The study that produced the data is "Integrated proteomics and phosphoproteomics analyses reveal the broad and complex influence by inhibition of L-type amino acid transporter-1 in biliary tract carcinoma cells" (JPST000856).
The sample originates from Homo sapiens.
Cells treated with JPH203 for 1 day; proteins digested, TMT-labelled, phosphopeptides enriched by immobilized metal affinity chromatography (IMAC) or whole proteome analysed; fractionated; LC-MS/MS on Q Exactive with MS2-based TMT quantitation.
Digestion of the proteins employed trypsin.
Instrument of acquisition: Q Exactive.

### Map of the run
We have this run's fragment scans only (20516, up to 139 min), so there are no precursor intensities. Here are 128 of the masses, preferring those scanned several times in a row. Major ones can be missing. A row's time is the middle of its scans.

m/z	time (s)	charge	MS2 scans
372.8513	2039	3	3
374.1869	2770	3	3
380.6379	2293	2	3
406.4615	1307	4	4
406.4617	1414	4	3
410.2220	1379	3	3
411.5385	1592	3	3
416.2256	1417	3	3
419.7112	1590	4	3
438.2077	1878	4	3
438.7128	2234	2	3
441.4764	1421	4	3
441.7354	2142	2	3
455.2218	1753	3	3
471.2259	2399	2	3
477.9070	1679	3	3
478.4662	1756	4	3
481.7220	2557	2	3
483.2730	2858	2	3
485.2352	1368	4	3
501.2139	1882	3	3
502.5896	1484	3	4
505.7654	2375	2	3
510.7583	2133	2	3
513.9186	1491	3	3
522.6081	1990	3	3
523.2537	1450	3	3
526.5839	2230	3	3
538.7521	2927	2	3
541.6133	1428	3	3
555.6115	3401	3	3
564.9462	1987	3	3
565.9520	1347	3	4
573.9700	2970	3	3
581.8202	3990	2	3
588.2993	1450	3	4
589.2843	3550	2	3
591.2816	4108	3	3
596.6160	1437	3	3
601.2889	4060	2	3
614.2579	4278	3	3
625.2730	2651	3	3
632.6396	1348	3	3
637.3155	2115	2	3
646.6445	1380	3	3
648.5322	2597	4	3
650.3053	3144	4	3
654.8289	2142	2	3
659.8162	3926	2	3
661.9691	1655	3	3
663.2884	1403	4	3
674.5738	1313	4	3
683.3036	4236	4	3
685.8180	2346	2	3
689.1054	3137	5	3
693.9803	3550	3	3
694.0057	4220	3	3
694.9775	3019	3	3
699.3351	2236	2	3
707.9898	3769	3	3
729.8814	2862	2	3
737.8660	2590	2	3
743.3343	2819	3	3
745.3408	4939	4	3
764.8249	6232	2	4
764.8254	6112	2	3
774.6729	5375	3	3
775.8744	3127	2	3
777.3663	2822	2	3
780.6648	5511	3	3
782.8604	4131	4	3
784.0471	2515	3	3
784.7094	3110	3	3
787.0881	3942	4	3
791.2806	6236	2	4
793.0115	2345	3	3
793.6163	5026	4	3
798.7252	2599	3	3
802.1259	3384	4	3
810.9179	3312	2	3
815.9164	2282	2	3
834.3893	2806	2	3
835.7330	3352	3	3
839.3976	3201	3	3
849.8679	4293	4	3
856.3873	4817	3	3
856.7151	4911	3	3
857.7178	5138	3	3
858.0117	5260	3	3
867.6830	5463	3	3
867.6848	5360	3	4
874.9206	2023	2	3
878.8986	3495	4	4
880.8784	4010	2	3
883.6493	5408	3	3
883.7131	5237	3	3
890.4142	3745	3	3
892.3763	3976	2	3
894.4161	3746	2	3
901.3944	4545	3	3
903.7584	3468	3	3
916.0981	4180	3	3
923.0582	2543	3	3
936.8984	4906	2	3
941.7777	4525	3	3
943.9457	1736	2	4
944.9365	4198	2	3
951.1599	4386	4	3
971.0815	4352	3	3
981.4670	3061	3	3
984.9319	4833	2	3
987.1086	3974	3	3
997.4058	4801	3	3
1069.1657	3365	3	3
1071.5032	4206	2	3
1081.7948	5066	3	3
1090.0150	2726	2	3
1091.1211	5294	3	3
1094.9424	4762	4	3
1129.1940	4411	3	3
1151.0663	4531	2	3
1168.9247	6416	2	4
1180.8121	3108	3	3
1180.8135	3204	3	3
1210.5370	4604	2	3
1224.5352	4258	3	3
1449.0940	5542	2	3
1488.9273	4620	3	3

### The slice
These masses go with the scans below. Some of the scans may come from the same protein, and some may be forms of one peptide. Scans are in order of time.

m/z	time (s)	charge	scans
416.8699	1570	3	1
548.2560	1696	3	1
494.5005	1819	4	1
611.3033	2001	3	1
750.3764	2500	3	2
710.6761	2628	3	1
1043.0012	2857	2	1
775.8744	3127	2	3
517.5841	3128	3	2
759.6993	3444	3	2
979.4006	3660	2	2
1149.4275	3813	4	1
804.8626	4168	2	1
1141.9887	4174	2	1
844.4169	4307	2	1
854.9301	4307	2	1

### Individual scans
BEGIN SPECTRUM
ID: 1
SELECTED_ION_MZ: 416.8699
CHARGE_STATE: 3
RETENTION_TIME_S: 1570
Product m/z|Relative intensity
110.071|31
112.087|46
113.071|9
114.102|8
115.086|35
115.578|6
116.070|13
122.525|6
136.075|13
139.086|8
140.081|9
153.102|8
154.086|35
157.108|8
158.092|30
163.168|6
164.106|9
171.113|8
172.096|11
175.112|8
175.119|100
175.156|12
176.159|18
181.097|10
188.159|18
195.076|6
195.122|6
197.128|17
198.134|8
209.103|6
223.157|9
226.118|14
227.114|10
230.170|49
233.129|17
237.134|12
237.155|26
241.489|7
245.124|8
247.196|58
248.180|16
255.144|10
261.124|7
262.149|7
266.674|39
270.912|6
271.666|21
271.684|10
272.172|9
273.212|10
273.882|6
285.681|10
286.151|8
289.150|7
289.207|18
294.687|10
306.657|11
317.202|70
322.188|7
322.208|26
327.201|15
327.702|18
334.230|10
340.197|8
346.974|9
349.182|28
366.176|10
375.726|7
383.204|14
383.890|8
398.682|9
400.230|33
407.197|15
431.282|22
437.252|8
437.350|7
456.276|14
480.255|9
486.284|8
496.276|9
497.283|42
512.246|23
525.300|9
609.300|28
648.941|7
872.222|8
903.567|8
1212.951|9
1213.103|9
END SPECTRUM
Peak identities: 175.119: y_1+ +R | 262.149: y_2+ +S | 349.182: y_3+ +S | 512.246: y_4+ +Y | 609.300: y_5+ +P | 317.202: b_1+ +(tmt)-S | 237.155: b_2++ +R | 157.108: y_1-H2O+ | 158.092: y_1-NH3+ | 245.124: y_2-NH3+ | 456.276: b_2-NH3+ | 271.666: b_3-H3PO4++ | 289.207: a_1+ | 112.087: Imm-R-NH3 | 136.075: Imm-Y | 230.170: intact tag
Matches:
* (tmt)-SRS(ph)PYSSR 0.99
Protein: Cyclin-dependent kinase 13 (CDK13, Q14004)

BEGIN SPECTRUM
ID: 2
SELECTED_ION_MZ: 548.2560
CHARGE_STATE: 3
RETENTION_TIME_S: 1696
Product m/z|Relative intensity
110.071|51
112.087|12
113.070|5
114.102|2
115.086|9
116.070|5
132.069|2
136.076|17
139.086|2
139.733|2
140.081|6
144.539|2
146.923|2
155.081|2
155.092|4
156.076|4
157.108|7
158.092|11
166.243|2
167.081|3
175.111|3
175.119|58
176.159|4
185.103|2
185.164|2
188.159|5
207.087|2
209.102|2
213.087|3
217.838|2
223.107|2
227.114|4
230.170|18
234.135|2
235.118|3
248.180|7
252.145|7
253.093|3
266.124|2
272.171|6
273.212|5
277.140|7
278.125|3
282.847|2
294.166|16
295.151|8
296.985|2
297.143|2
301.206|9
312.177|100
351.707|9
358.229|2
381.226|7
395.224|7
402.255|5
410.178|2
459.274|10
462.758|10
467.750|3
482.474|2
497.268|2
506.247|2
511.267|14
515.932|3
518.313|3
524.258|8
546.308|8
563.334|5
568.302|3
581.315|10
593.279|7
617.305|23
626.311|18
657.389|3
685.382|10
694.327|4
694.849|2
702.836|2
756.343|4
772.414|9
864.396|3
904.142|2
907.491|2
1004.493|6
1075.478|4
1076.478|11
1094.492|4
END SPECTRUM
Peak identities: 175.119: y_1+ +R | 312.177: y_2+ +H | 524.258: y_4+ +PD | 301.206: b_1+ +(tmt)-A | 402.255: b_2+ +T | 459.274: b_3+ +G | 546.308: b_4+ +S | 351.707: b_5++ +R | 395.224: b_6++ +S | 157.108: y_1-H2O+ | 158.092: y_1-NH3+ | 294.166: y_2-H2O+ | 295.151: y_2-NH3+ | 410.178: y_3-NH3+ | 506.247: y_4-H2O+ | 593.279: y_5-H3PO4+ | 297.143: y_5-H3PO4++ | 756.343: y_6-H3PO4+ | 685.382: b_5-NH3+ | 772.414: b_6-NH3+ | 467.750: b_7-H2O++ | 511.267: b_8-H3PO4++ | 617.305: b_10-H3PO4++ | 273.212: a_1+ | 518.313: a_4+ | 213.087: internal-PD | 253.093: internal-DH | 110.071: Imm-H | 112.087: Imm-R-NH3 | 136.076: Imm-Y | 230.170: intact tag
Matches:
* (tmt)-ATGSRSYS(ph)PDHR 0.99
Protein: Elongin-A (ELOA, Q14241)

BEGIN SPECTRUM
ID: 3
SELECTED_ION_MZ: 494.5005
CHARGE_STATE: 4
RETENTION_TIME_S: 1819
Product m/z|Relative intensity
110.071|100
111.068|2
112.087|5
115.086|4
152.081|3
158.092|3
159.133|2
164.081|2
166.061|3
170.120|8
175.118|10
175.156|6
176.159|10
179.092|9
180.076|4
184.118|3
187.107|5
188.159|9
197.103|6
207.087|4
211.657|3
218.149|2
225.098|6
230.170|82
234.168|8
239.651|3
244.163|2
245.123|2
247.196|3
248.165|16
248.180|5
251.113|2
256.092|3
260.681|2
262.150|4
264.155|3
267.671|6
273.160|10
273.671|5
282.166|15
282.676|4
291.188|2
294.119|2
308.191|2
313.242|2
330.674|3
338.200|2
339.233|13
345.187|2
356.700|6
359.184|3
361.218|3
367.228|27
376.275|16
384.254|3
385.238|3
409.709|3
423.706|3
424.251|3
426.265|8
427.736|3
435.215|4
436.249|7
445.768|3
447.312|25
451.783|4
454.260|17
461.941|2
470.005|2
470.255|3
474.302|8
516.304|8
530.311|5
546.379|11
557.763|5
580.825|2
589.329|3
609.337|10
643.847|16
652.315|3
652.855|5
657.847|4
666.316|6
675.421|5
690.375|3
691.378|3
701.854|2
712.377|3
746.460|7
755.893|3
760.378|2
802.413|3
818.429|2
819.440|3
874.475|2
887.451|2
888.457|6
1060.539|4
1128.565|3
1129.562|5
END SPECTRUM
Peak identities: 376.275: y_1+ +K(tmt) | 447.312: y_2+ +A | 546.379: y_3+ +V | 675.421: y_4+ +E | 746.460: y_5+ +A | 451.783: y_6++ +R | 516.304: y_7++ +E | 580.825: y_8++ +E | 609.337: y_9++ +G | 367.228: b_1+ +(tmt)-H | 184.118: b_1++ | 454.260: b_2+ +S | 643.847: y_10-H3PO4++ | 712.377: y_11-H3PO4++ | 755.893: y_12-H3PO4++ | 436.249: b_2-H2O+ | 330.674: b_4-H3PO4++ | 359.184: b_5-H3PO4++ | 423.706: b_6-H3PO4++ | 666.316: b_10-H3PO4++ | 339.233: a_1+ | 426.265: a_2+ | 470.005: precursor-H3PO4++++ | 197.103: internal-SH-CO | 207.087: internal-SH-H2O | 225.098: internal-SH | 110.071: Imm-H | 112.087: Imm-R-NH3 | 230.170: intact tag | 470.255: precursor-H3PO4++++ M+1
Matches:
* (tmt)-HSHS(ph)GEERAEVAK(tmt) 0.98
Protein: Cyclin-dependent kinase 13 (CDK13, Q14004)

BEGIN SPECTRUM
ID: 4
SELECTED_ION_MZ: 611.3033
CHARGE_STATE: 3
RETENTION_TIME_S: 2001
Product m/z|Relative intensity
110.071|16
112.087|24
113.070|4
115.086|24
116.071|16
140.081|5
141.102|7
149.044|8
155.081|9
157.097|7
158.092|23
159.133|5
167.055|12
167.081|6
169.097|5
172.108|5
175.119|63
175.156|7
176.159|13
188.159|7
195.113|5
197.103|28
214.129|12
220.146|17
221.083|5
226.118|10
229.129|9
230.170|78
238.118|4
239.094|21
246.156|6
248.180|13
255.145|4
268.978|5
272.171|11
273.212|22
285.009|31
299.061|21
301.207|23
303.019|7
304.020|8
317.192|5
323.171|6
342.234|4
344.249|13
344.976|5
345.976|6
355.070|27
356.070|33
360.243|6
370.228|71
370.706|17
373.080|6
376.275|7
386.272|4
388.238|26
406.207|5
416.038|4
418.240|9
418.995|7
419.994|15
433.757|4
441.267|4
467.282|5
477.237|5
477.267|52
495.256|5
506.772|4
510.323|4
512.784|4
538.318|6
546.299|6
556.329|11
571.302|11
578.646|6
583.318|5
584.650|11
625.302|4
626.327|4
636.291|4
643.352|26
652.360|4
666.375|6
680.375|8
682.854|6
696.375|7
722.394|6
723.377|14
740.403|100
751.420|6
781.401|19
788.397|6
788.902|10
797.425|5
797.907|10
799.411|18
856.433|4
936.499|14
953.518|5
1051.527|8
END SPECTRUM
Peak identities: 175.119: y_1+ +R | 246.156: y_2+ +A | 317.192: y_3+ +A | 418.240: y_4+ +T | 546.299: y_5+ +Q | 643.352: y_6+ +P | 740.403: y_7+ +P | 370.706: y_7++ | 953.518: y_9+ +GR | 477.267: y_9++ | 682.854: y_13++ | 301.207: b_1+ +(tmt)-A | 636.291: b_4+ +S(ph)PA | 158.092: y_1-NH3+ | 229.129: y_2-NH3+ | 626.327: y_6-NH3+ | 722.394: y_7-H2O+ | 723.377: y_7-NH3+ | 936.499: y_9-NH3+ | 1051.527: y_10-NH3+ | 370.228: b_2-H3PO4+ | 467.282: b_3-H3PO4+ | 538.318: b_4-H3PO4+ | 666.375: b_5-H3PO4+ | 781.401: b_6-H3PO4+ | 273.212: a_1+ | 578.646: precursor-H3PO4+++ | 141.102: internal-PA-CO | 169.097: internal-PA | 195.113: internal-PP | 214.129: internal-GR | 226.118: internal-PQ | 323.171: internal-PPQ | 495.256: internal-PPQTA | 625.302: internal-PAQDGR | 112.087: Imm-R-NH3 | 230.170: intact tag
Matches:
* (tmt)-AS(ph)PAQDGRPPQTAAR 0.99
Protein: Microtubule-associated protein tau (MAPT, P10636)

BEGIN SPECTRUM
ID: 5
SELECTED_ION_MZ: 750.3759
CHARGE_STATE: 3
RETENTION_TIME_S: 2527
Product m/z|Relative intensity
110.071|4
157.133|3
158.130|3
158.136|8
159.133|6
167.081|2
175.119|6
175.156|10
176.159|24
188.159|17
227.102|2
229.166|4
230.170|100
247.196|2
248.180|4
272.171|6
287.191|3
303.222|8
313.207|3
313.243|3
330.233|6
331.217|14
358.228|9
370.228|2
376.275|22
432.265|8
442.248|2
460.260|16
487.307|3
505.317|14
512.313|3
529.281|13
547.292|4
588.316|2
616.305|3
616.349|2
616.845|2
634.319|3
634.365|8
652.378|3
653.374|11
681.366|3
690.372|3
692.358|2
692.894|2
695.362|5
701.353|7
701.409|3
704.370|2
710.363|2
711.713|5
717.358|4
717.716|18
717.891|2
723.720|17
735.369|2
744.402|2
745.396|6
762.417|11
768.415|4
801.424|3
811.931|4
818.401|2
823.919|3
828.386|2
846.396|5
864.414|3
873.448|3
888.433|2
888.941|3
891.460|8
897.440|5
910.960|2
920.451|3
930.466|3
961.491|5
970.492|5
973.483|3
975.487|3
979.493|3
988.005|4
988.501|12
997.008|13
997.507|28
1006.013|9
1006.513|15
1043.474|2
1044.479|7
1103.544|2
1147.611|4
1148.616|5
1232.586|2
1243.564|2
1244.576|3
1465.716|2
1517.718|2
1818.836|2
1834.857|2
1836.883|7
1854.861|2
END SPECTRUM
Peak identities: 376.275: y_1+ +K(tmt) | 505.317: y_2+ +E | 634.365: y_3+ +E | 762.417: y_4+ +Q | 891.460: y_5+ +E | 653.374: y_7++ +GK(tmt) | 717.891: y_8++ +E | 331.217: b_1+ +(tmt)-T | 460.260: b_2+ +E | 547.292: b_3+ +S | 634.319: b_4+ +S | 487.307: y_2-H2O+ | 616.349: y_3-H2O+ | 744.402: y_4-H2O+ | 745.396: y_4-NH3+ | 873.448: y_5-H2O+ | 910.960: y_12-H3PO4++ | 442.248: b_2-H2O+ | 529.281: b_3-H2O+ | 717.358: b_5-H3PO4+ | 846.396: b_6-H3PO4+ | 695.362: b_9-H3PO4++ | 823.919: b_11-H3PO4++ | 888.433: b_12-H3PO4++ | 303.222: a_1+ | 432.265: a_2+ | 717.716: precursor-H3PO4+++ | 230.170: intact tag | 888.941: b_12-H3PO4++ M+1
Matches:
* (tmt)-TESST(ph)EGK(tmt)EQEEK(tmt) 0.45
* (tmt)-TESS(ph)TEGK(tmt)EQEEK(tmt) 0.25
* (tmt)-TES(ph)STEGK(tmt)EQEEK(tmt) 0.25
Protein: Matrin-3 (MATR3, P43243)

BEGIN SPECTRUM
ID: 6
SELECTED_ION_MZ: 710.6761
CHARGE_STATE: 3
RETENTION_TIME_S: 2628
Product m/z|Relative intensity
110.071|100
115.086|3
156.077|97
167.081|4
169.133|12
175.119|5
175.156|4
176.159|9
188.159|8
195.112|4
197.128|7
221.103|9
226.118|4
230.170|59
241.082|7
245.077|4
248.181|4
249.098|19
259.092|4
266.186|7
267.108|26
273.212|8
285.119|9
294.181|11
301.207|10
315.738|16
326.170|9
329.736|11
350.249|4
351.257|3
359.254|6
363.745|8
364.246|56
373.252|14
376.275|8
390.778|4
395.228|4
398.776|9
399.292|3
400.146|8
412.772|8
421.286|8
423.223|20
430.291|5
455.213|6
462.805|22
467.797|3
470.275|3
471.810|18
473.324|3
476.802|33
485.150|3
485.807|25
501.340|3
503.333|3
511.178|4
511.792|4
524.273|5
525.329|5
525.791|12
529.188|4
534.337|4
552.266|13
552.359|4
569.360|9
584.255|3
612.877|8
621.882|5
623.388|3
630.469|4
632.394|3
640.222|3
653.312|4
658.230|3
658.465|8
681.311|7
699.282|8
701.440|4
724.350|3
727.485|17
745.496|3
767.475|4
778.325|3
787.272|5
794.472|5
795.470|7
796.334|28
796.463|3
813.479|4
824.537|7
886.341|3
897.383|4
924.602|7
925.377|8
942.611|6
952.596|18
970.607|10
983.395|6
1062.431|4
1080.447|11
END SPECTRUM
Peak identities: 156.077: y_1+ +H | 285.119: y_2+ +E | 400.146: y_3+ +D | 529.188: y_4+ +E | 658.230: y_5+ +E | 787.272: y_6+ +E | 886.341: y_7+ +V | 983.395: y_8+ +P | 1080.447: y_9+ +P | 301.207: b_1+ +(tmt)-A | 658.465: b_2+ +K(tmt) | 329.736: b_2++ | 525.791: b_5++ +S(ph)PQ | 267.108: y_2-H2O+ | 511.178: y_4-H2O+ | 640.222: y_5-H2O+ | 1062.431: y_9-H2O+ | 727.485: b_3-H3PO4+ | 364.246: b_3-H3PO4++ | 824.537: b_4-H3PO4+ | 412.772: b_4-H3PO4++ | 952.596: b_5-H3PO4+ | 476.802: b_5-H3PO4++ | 525.329: b_6-H3PO4++ | 623.388: b_8-H3PO4++ | 273.212: a_1+ | 630.469: a_2+ | 169.133: internal-PV-CO | 195.112: internal-PP | 197.128: internal-PV | 226.118: internal-PQ | 241.082: internal-EE-H2O | 245.077: internal-ED | 259.092: internal-EE | 294.181: internal-PPV | 326.170: internal-PVE | 423.223: internal-PPVE | 455.213: internal-PVEE | 552.266: internal-PPVEE | 584.255: internal-PVEEE | 681.311: internal-PPVEEE | 699.282: internal-PVEEED | 110.071: Imm-H | 230.170: intact tag
Matches:
* (tmt)-AK(tmt)S(ph)PQPPVEEEDEH 0.99
Protein: Heterogeneous nuclear ribonucleoprotein U (HNRNPU, Q00839)

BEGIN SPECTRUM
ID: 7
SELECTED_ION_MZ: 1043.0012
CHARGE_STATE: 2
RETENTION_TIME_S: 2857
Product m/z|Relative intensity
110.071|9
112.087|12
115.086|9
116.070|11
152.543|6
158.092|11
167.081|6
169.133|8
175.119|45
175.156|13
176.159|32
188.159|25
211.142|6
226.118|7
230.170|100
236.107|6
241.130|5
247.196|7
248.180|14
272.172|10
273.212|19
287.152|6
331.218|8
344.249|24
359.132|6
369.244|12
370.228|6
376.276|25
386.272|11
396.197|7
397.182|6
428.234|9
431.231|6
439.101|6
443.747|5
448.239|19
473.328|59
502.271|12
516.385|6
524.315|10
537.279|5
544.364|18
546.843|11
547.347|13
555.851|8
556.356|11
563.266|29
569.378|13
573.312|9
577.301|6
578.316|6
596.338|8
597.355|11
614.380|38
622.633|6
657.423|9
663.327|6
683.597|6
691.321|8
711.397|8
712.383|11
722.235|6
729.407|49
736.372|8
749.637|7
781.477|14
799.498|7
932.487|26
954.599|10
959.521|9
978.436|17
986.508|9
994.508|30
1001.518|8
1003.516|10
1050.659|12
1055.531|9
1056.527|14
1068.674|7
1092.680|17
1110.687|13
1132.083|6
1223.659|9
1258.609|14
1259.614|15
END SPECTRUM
Peak identities: 175.119: y_1+ +R | 431.231: y_3+ +QQ | 502.271: y_4+ +A | 573.312: y_5+ +A | 736.372: y_6+ +Y | 932.487: y_8+ +PV | 386.272: b_1+ +(tmt)-R | 614.380: b_3+ +LD | 729.407: b_4+ +D | 986.508: b_6+ +QE | 158.092: y_1-NH3+ | 1001.518: y_9-H3PO4+ | 1258.609: y_11-H3PO4+ | 597.355: b_3-NH3+ | 711.397: b_4-H2O+ | 712.383: b_4-NH3+ | 1055.531: b_7-H3PO4+ | 112.087: Imm-R-NH3 | 230.170: intact tag | 1259.614: y_11-H3PO4+ M+1
Matches:
* (tmt)-RLDDQES(ph)PVYAAQQR 0.99
Protein: Paired amphipathic helix protein Sin3a (SIN3A, Q96ST3)

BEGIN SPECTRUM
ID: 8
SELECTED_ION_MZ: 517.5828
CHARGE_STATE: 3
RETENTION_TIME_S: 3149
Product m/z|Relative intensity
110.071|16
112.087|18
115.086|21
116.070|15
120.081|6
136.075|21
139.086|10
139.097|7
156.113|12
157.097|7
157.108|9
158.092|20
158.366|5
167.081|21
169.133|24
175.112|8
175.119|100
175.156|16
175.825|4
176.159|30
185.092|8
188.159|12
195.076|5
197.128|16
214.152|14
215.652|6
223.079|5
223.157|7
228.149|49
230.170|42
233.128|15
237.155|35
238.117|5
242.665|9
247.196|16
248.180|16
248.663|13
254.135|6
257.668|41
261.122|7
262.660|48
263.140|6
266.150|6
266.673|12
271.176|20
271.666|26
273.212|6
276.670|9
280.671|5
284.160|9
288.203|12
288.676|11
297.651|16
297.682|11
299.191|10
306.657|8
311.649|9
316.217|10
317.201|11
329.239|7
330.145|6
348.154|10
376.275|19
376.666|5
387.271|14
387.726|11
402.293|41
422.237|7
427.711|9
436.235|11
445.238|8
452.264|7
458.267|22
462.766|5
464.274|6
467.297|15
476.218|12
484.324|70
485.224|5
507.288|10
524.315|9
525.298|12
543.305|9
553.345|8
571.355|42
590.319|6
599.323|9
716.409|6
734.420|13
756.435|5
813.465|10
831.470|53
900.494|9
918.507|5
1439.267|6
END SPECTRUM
Peak identities: 175.119: y_1+ +R | 288.203: y_2+ +L | 387.271: y_3+ +V | 484.324: y_4+ +P | 242.665: y_4++ | 571.355: y_5+ +S | 734.420: y_6+ +Y | 831.470: y_7+ +P | 157.108: y_1-H2O+ | 158.092: y_1-NH3+ | 271.176: y_2-NH3+ | 467.297: y_4-NH3+ | 553.345: y_5-H2O+ | 716.409: y_6-H2O+ | 813.465: y_7-H2O+ | 900.494: y_8-H3PO4+ | 228.149: b_2-H3PO4++ | 311.649: b_3-H3PO4++ | 485.224: b_6-H3PO4++ | 266.150: internal-SPV-H2O | 284.160: internal-SPV | 330.145: internal-PYS-H2O | 348.154: internal-PYS | 112.087: Imm-R-NH3 | 136.075: Imm-Y | 230.170: intact tag
Matches:
* (tmt)-S(ph)RS(ph)PYSPVLR 0.99
Protein: Cyclin-dependent kinase 13 (CDK13, Q14004)

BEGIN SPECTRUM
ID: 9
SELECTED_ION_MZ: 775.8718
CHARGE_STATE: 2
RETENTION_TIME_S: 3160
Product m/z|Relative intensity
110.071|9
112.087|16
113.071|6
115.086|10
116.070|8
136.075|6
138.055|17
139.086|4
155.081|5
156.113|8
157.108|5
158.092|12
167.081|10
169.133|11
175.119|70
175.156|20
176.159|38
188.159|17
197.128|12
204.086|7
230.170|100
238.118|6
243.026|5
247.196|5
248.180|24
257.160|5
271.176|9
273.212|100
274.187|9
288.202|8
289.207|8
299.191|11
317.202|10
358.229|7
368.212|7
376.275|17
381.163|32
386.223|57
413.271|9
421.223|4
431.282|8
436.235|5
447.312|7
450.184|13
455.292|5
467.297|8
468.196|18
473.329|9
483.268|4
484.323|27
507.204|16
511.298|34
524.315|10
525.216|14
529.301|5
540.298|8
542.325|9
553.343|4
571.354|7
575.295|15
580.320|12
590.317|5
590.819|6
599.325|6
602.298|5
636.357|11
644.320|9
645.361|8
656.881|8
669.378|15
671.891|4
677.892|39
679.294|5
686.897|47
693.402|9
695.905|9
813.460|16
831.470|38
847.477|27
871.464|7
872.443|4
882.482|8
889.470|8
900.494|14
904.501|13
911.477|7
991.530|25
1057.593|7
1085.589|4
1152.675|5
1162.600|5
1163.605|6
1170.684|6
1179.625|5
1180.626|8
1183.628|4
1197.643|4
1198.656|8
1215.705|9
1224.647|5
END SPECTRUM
The same neutral mass as scan 8, at another charge and at about the same time. Shared peaks include scan 8's y_1+, y_2+, y_4+, y_5+ and y_7+.
Peak identities: 175.119: y_1+ +R | 288.202: y_2+ +L | 484.323: y_4+ +PV | 571.354: y_5+ +S | 831.470: y_7+ +PY | 157.108: y_1-H2O+ | 158.092: y_1-NH3+ | 271.176: y_2-NH3+ | 467.297: y_4-NH3+ | 553.343: y_5-H2O+ | 813.460: y_7-H2O+ | 900.494: y_8-H3PO4+ | 455.292: b_2-H3PO4+ | 112.087: Imm-R-NH3 | 136.075: Imm-Y | 230.170: intact tag
Matches:
* (tmt)-S(ph)RS(ph)PYSPVLR 0.80
* (tmt)-S(ph)RSPYS(ph)PVLR 0.15
Protein: Cyclin-dependent kinase 13 (CDK13, Q14004)

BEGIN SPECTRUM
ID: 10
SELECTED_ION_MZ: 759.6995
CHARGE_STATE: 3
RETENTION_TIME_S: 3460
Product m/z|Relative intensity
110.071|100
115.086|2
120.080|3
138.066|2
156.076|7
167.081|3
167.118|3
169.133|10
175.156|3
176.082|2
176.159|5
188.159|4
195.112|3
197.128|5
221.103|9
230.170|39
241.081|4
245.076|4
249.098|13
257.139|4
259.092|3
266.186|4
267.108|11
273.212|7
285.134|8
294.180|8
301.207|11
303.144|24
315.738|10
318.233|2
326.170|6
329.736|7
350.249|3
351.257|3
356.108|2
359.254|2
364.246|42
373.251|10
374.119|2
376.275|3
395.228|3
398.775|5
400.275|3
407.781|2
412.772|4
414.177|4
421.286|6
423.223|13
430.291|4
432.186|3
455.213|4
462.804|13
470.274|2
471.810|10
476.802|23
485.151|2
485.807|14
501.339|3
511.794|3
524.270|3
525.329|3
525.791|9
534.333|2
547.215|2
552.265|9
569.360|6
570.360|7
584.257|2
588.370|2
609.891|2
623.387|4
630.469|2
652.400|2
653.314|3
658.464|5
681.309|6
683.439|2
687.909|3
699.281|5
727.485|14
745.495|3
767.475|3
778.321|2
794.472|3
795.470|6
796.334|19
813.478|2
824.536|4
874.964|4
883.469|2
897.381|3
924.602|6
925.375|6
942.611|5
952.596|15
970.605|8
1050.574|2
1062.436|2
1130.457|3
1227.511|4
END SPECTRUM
Against scan 6, the neutral mass is about 147.07 Da heavier. Shared peaks include scan 6's b_1+, b_2+, b_2++ and b_5++. Shifted by that mass: scan 6's y_1+ to 303.144 (y_2+ here), y_2+ to 432.186 (y_3+ here), y_3+ to 547.215 (y_4+ here), y_8+ to 1130.457 (y_9+ here), y_9+ to 1227.511 (y_10+ here).
Peak identities: 303.144: y_2+ +HF | 432.186: y_3+ +E | 547.215: y_4+ +D | 1130.457: y_9+ | 1227.511: y_10+ +P | 301.207: b_1+ +(tmt)-A | 658.464: b_2+ +K(tmt) | 329.736: b_2++ | 1050.574: b_5+ +S(ph)PQ | 525.791: b_5++ | 285.134: y_2-H2O+ | 414.177: y_3-H2O+ | 727.485: b_3-H3PO4+ | 364.246: b_3-H3PO4++ | 824.536: b_4-H3PO4+ | 412.772: b_4-H3PO4++ | 952.596: b_5-H3PO4+ | 476.802: b_5-H3PO4++ | 525.329: b_6-H3PO4++ | 623.387: b_8-H3PO4++ | 687.909: b_9-H3PO4++ | 273.212: a_1+ | 630.469: a_2+ | 167.118: internal-PP-CO | 169.133: internal-PV-CO | 195.112: internal-PP | 197.128: internal-PV | 241.081: internal-EE-H2O | 245.076: internal-ED | 249.098: internal-EH-H2O | 259.092: internal-EE | 267.108: internal-EH | 294.180: internal-PPV | 326.170: internal-PVE | 356.108: internal-EED-H2O | 374.119: internal-EED | 423.223: internal-PPVE | 455.213: internal-PVEE | 552.265: internal-PPVEE | 584.257: internal-PVEEE | 681.309: internal-PPVEEE | 699.281: internal-PVEEED | 110.071: Imm-H | 120.080: Imm-F | 230.170: intact tag
Matches:
* (tmt)-AK(tmt)S(ph)PQPPVEEEDEHF 0.99
Protein: Heterogeneous nuclear ribonucleoprotein U (HNRNPU, Q00839)

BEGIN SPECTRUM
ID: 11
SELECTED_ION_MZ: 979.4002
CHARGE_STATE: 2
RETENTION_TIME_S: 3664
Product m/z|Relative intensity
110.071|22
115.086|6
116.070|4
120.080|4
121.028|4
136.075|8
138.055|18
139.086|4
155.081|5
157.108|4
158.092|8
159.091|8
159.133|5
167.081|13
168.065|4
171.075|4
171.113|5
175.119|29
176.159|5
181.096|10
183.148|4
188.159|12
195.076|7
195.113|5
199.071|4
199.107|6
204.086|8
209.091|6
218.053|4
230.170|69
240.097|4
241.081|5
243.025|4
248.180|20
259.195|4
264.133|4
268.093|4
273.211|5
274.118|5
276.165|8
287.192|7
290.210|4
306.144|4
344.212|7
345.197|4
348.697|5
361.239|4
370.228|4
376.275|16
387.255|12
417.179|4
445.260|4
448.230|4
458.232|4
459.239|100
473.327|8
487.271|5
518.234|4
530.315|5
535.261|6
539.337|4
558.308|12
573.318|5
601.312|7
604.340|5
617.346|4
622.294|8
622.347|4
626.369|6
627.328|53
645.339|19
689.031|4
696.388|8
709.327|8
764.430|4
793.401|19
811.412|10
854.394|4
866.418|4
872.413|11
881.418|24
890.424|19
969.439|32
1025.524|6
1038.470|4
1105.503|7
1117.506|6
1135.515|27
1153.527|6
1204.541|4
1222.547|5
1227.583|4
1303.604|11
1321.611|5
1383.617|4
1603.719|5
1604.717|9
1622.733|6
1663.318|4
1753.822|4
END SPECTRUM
Peak identities: 175.119: y_1+ +R | 448.230: y_3+ +SW | 535.261: y_4+ +S | 622.294: y_5+ +S | 709.327: y_6+ +S | 969.439: y_8+ +PY | 287.192: b_1+ +(tmt)-G | 344.212: b_2+ +G | 459.239: b_3+ +D | 558.308: b_4+ +V | 157.108: y_1-H2O+ | 158.092: y_1-NH3+ | 518.234: y_4-NH3+ | 1038.470: y_9-H3PO4+ | 1135.515: y_10-H3PO4+ | 627.328: b_5-H3PO4+ | 259.195: a_1+ | 530.315: a_4+ | 136.075: Imm-Y | 159.091: Imm-W | 230.170: intact tag
Matches:
* (tmt)-GGDVS(ph)PS(ph)PYSSSSWR 0.99
Protein: Cyclin-dependent kinase 13 (CDK13, Q14004)

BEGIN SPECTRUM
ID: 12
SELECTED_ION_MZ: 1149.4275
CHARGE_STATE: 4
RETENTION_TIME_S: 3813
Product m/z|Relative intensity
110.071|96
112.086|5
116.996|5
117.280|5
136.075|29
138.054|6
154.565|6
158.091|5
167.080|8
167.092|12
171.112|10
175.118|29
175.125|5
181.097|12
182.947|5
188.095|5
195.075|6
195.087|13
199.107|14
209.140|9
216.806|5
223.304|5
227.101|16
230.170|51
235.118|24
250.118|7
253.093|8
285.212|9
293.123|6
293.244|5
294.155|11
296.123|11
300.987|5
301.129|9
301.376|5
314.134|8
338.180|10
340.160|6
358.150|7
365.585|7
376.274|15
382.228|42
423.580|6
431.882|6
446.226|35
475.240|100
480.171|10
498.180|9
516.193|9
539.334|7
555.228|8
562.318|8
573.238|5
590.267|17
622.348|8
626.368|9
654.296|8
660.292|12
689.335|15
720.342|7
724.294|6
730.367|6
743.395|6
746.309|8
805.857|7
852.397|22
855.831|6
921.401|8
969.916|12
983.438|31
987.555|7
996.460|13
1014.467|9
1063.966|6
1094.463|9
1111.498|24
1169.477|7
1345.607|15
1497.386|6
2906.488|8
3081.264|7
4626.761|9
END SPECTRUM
Peak identities: 175.118: y_1+ +R | 338.180: y_2+ +Y | 475.240: y_3+ +H | 590.267: y_4+ +D | 689.335: y_5+ +V | 852.397: y_6+ +Y | 983.438: y_7+ +M | 1111.498: y_8+ +Q | 1345.607: y_10+ +PH | 158.091: y_1-NH3+ | 573.238: y_4-NH3+ | 1094.463: y_8-NH3+ | 446.226: b_2-H3PO4+ | 724.294: b_4-H3PO4+ | 167.092: internal-GH-CO | 195.087: internal-GH | 199.107: internal-PE-CO | 227.101: internal-PE | 235.118: internal-PH | 253.093: internal-DH | 294.155: internal-GHV | 296.123: internal-PES-H2O | 301.129: internal-HY | 314.134: internal-PES | 358.150: internal-YGH | 516.193: internal-PESSD | 110.071: Imm-H | 112.086: Imm-R-NH3 | 136.075: Imm-Y | 230.170: intact tag
Matches:
* (tmt)-M(ox)S(ph)PT(ph)YS(ph)SDPESSDYGHVQS(ph)PPSC(cam)TSPHQMYVDHYR 0.10
* (tmt)-M(ox)S(ph)PT(ph)YS(ph)SDPESSDYGHVQSPPSC(cam)TS(ph)PHQMYVDHYR 0.10
* (tmt)-M(ox)S(ph)PT(ph)YS(ph)S(ph)DPESSDYGHVQSPPSC(cam)TSPHQMYVDHYR 0.05
* (tmt)-M(ox)S(ph)PT(ph)Y(ph)SSDPESSDYGHVQS(ph)PPSC(cam)TSPHQMYVDHYR 0.05
Protein: Elongin-A (ELOA, Q14241), if the peptide is right

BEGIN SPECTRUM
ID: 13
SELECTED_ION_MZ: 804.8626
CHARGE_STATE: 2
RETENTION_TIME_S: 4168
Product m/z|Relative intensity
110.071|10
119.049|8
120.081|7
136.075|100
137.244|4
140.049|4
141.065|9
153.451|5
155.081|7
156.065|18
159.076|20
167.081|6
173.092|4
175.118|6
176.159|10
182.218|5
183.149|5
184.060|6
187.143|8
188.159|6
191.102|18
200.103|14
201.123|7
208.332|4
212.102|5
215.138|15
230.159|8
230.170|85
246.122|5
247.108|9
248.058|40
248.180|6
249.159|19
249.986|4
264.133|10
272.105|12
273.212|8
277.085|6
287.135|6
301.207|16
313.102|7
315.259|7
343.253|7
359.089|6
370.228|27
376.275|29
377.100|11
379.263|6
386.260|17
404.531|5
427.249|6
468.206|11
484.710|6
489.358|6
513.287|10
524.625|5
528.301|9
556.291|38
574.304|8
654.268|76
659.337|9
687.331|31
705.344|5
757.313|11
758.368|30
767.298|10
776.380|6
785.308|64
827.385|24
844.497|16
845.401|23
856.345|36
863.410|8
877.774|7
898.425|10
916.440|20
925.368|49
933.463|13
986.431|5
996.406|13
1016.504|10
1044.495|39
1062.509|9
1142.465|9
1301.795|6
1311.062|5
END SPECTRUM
Peak identities: 191.102: y_2+ +TA | 301.207: b_1+ +(tmt)-A | 468.206: b_2+ +S(ph) | 654.268: b_4+ +GE | 785.308: b_5+ +M | 856.345: b_6+ +A | 1142.465: b_9+ +SAQ | 173.092: y_2-H2O+ | 370.228: b_2-H3PO4+ | 427.249: b_3-H3PO4+ | 556.291: b_4-H3PO4+ | 687.331: b_5-H3PO4+ | 767.298: b_5-H2O+ | 758.368: b_6-H3PO4+ | 845.401: b_7-H3PO4+ | 925.368: b_7-H2O+ | 916.440: b_8-H3PO4+ | 996.406: b_8-H2O+ | 1044.495: b_9-H3PO4+ | 273.212: a_1+ | 757.313: a_5+ | 141.065: internal-AS-H2O | 159.076: internal-AS | 187.143: internal-IT-CO | 200.103: internal-AQ | 215.138: internal-IT | 287.135: internal-SAQ | 136.075: Imm-Y | 230.170: intact tag
Matches:
* (tmt)-AS(ph)GEMASAQYITA 0.99
Protein: Ubiquitin carboxyl-terminal hydrolase 14 (USP14, P54578)

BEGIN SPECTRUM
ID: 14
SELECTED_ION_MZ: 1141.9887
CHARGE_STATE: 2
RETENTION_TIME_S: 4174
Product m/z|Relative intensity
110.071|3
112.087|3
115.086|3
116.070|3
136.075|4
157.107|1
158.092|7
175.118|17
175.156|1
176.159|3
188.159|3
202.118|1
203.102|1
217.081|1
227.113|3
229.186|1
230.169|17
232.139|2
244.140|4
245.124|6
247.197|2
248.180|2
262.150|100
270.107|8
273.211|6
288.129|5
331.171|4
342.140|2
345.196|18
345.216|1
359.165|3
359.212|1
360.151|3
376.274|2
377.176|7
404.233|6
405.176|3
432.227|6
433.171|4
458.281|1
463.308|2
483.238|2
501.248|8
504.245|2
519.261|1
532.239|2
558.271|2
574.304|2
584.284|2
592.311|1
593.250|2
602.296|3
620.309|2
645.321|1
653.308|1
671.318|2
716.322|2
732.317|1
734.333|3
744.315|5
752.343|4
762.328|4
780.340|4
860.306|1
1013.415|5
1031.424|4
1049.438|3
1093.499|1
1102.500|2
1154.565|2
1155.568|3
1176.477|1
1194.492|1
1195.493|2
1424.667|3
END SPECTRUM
Peak identities: 175.118: y_1+ +R | 262.150: y_2+ +S | 377.176: y_3+ +N(deam) | 593.250: y_5+ +SE | 345.196: b_1+ +(tmt)-D | 432.227: b_2+ +S | 519.261: b_3+ +S | 620.309: b_4+ +T | 780.340: b_5+ +C(cam) | 1049.438: b_8+ +PGD | 157.107: y_1-H2O+ | 158.092: y_1-NH3+ | 244.140: y_2-H2O+ | 245.124: y_2-NH3+ | 359.165: y_3-H2O+ | 360.151: y_3-NH3+ | 501.248: b_3-H2O+ | 602.296: b_4-H2O+ | 762.328: b_5-H2O+ | 1031.424: b_8-H2O+ | 1194.492: b_9-H2O+ | 404.233: a_2+ | 592.311: a_4+ | 752.343: a_5+ | 217.081: internal-SE | 270.107: internal-PGD | 433.171: internal-PGDY | 532.239: internal-PGDYV | 645.321: internal-PGDYVL | 112.087: Imm-R-NH3 | 136.075: Imm-Y | 230.169: intact tag | 1195.493: b_9-H2O+ M+1
Matches:
* (tmt)-DSSTC(cam)PGDYVLS(ph)VSEN(deam)SR 0.90
Protein: Crk-like protein (CRKL, P46109)

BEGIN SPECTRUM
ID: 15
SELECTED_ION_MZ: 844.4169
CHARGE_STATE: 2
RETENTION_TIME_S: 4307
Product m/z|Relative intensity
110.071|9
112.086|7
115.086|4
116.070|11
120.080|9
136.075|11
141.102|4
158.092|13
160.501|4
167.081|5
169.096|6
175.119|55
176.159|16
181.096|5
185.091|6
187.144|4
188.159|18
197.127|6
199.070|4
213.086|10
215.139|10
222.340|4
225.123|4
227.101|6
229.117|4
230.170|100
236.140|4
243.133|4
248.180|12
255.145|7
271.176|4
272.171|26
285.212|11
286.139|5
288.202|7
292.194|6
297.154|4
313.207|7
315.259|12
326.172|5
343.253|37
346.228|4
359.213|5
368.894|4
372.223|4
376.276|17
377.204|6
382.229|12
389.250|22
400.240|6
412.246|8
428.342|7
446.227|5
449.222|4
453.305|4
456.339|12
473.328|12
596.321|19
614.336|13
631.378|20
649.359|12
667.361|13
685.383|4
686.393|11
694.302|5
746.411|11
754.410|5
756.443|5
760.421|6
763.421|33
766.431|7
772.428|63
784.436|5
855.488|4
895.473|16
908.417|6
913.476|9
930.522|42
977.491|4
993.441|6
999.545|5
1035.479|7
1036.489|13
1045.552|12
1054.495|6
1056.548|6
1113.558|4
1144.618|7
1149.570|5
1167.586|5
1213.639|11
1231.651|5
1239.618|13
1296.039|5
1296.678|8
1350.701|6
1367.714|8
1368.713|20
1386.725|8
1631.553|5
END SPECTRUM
Peak identities: 175.119: y_1+ +R | 288.202: y_2+ +L | 389.250: y_3+ +T | 631.378: y_5+ +IE | 760.421: y_6+ +E | 930.522: y_8+ +AV | 1045.552: y_9+ +D | 1144.618: y_10+ +V | 377.204: b_1+ +(tmt)-M(ox) | 158.092: y_1-NH3+ | 271.176: y_2-NH3+ | 372.223: y_3-NH3+ | 1213.639: y_11-H3PO4+ | 446.227: b_2-H3PO4+ | 694.302: b_4-CH4SO+ | 993.441: b_7-CH4SO+ | 112.086: Imm-R-NH3 | 230.170: intact tag
Matches:
* (tmt)-M(ox)S(ph)VDAVEIETLR 0.90
Protein: General transcription factor II-I (GTF2I, P78347)

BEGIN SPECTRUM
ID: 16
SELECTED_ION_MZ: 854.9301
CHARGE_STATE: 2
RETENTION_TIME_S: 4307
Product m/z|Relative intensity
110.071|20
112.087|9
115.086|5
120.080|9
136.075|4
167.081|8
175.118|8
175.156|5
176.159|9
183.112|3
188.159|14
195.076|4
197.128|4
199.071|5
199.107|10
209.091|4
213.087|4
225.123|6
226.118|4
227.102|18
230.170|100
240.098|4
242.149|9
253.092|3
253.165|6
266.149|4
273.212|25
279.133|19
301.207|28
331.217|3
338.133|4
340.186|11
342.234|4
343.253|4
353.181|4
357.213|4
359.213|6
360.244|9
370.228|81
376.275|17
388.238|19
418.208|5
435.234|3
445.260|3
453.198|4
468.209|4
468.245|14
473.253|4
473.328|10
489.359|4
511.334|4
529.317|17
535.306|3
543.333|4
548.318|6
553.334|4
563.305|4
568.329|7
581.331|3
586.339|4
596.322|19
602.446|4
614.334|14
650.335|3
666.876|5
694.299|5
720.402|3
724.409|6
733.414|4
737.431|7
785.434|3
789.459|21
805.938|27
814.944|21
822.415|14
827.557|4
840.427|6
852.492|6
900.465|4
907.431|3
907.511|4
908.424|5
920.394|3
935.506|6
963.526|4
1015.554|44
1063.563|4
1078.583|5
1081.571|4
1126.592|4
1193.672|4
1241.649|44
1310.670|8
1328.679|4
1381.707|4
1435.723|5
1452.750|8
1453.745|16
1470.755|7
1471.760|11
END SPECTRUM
Peak identities: 279.133: y_2+ +PY | 435.234: y_3+ +R | 548.318: y_4+ +L | 789.459: y_6+ +LQ | 1015.554: y_8+ +PE | 1241.649: y_10+ +PE | 301.207: b_1+ +(tmt)-A | 468.209: b_2+ +S(ph) | 694.299: b_4+ +PE | 920.394: b_6+ +PE | 418.208: y_3-NH3+ | 1126.592: y_9-H2O+ | 1310.670: y_11-H3PO4+ | 370.228: b_2-H3PO4+ | 596.322: b_4-H3PO4+ | 822.415: b_6-H3PO4+ | 935.506: b_7-H3PO4+ | 1063.563: b_8-H3PO4+ | 666.876: b_10-H3PO4++ | 273.212: a_1+ | 805.938: precursor-H3PO4++ | 340.186: internal-PEL | 453.198: internal-PEPE | 468.245: internal-PELQ | 511.334: internal-LQLR | 581.331: internal-PELQL | 737.431: internal-PELQLR | 112.087: Imm-R-NH3 | 136.075: Imm-Y | 230.170: intact tag
Matches:
* (tmt)-AS(ph)PEPELQLRPY 0.99
Protein: Interferon-induced helicase C domain-containing protein 1 (IFIH1, Q9BYX4)

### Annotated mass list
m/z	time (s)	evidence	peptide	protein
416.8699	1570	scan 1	(tmt)-SRS(ph)PYSSR	CDK13
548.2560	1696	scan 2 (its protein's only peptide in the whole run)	(tmt)-ATGSRSYS(ph)PDHR	ELOA (rests on one peptide)
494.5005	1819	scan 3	(tmt)-HSHS(ph)GEERAEVAK(tmt)	CDK13
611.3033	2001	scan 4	(tmt)-AS(ph)PAQDGRPPQTAAR	MAPT
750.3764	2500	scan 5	(tmt)-TESST(ph)EGK(tmt)EQEEK(tmt) (site uncertain)	MATR3
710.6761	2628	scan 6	(tmt)-AK(tmt)S(ph)PQPPVEEEDEH	HNRNPU
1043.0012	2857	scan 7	(tmt)-RLDDQES(ph)PVYAAQQR	SIN3A
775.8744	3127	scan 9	(tmt)-S(ph)RS(ph)PYSPVLR (site uncertain)	CDK13
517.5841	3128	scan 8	(tmt)-S(ph)RS(ph)PYSPVLR	CDK13
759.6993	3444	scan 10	(tmt)-AK(tmt)S(ph)PQPPVEEEDEHF	HNRNPU
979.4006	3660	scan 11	(tmt)-GGDVS(ph)PS(ph)PYSSSSWR	CDK13
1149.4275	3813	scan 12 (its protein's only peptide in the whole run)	(tmt)-M(ox)S(ph)PT(ph)YS(ph)SDPESSDYGHVQS(ph)PPSC(cam)TSPHQMYVDHYR (only a guess)	ELOA, if the peptide is right (rests on one peptide)
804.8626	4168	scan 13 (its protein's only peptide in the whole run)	(tmt)-AS(ph)GEMASAQYITA	USP14 (rests on one peptide)
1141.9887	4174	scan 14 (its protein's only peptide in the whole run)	(tmt)-DSSTC(cam)PGDYVLS(ph)VSEN(deam)SR	CRKL (rests on one peptide)
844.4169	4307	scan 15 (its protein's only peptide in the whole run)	(tmt)-M(ox)S(ph)VDAVEIETLR	GTF2I (rests on one peptide)
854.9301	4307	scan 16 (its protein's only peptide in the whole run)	(tmt)-AS(ph)PEPELQLRPY	IFIH1 (rests on one peptide)

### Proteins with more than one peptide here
- Scans 1, 3, 8, 9 and 11: 4 peptides of Cyclin-dependent kinase 13 (CDK13, Q14004). These scans cover residues 235-247, 379-393, 395-404 and 411-418 of its 1512 residues.
- Scans 6 and 10: 2 peptides of Heterogeneous nuclear ribonucleoprotein U (HNRNPU, Q00839). These scans cover residues 269-283 of its 825 residues.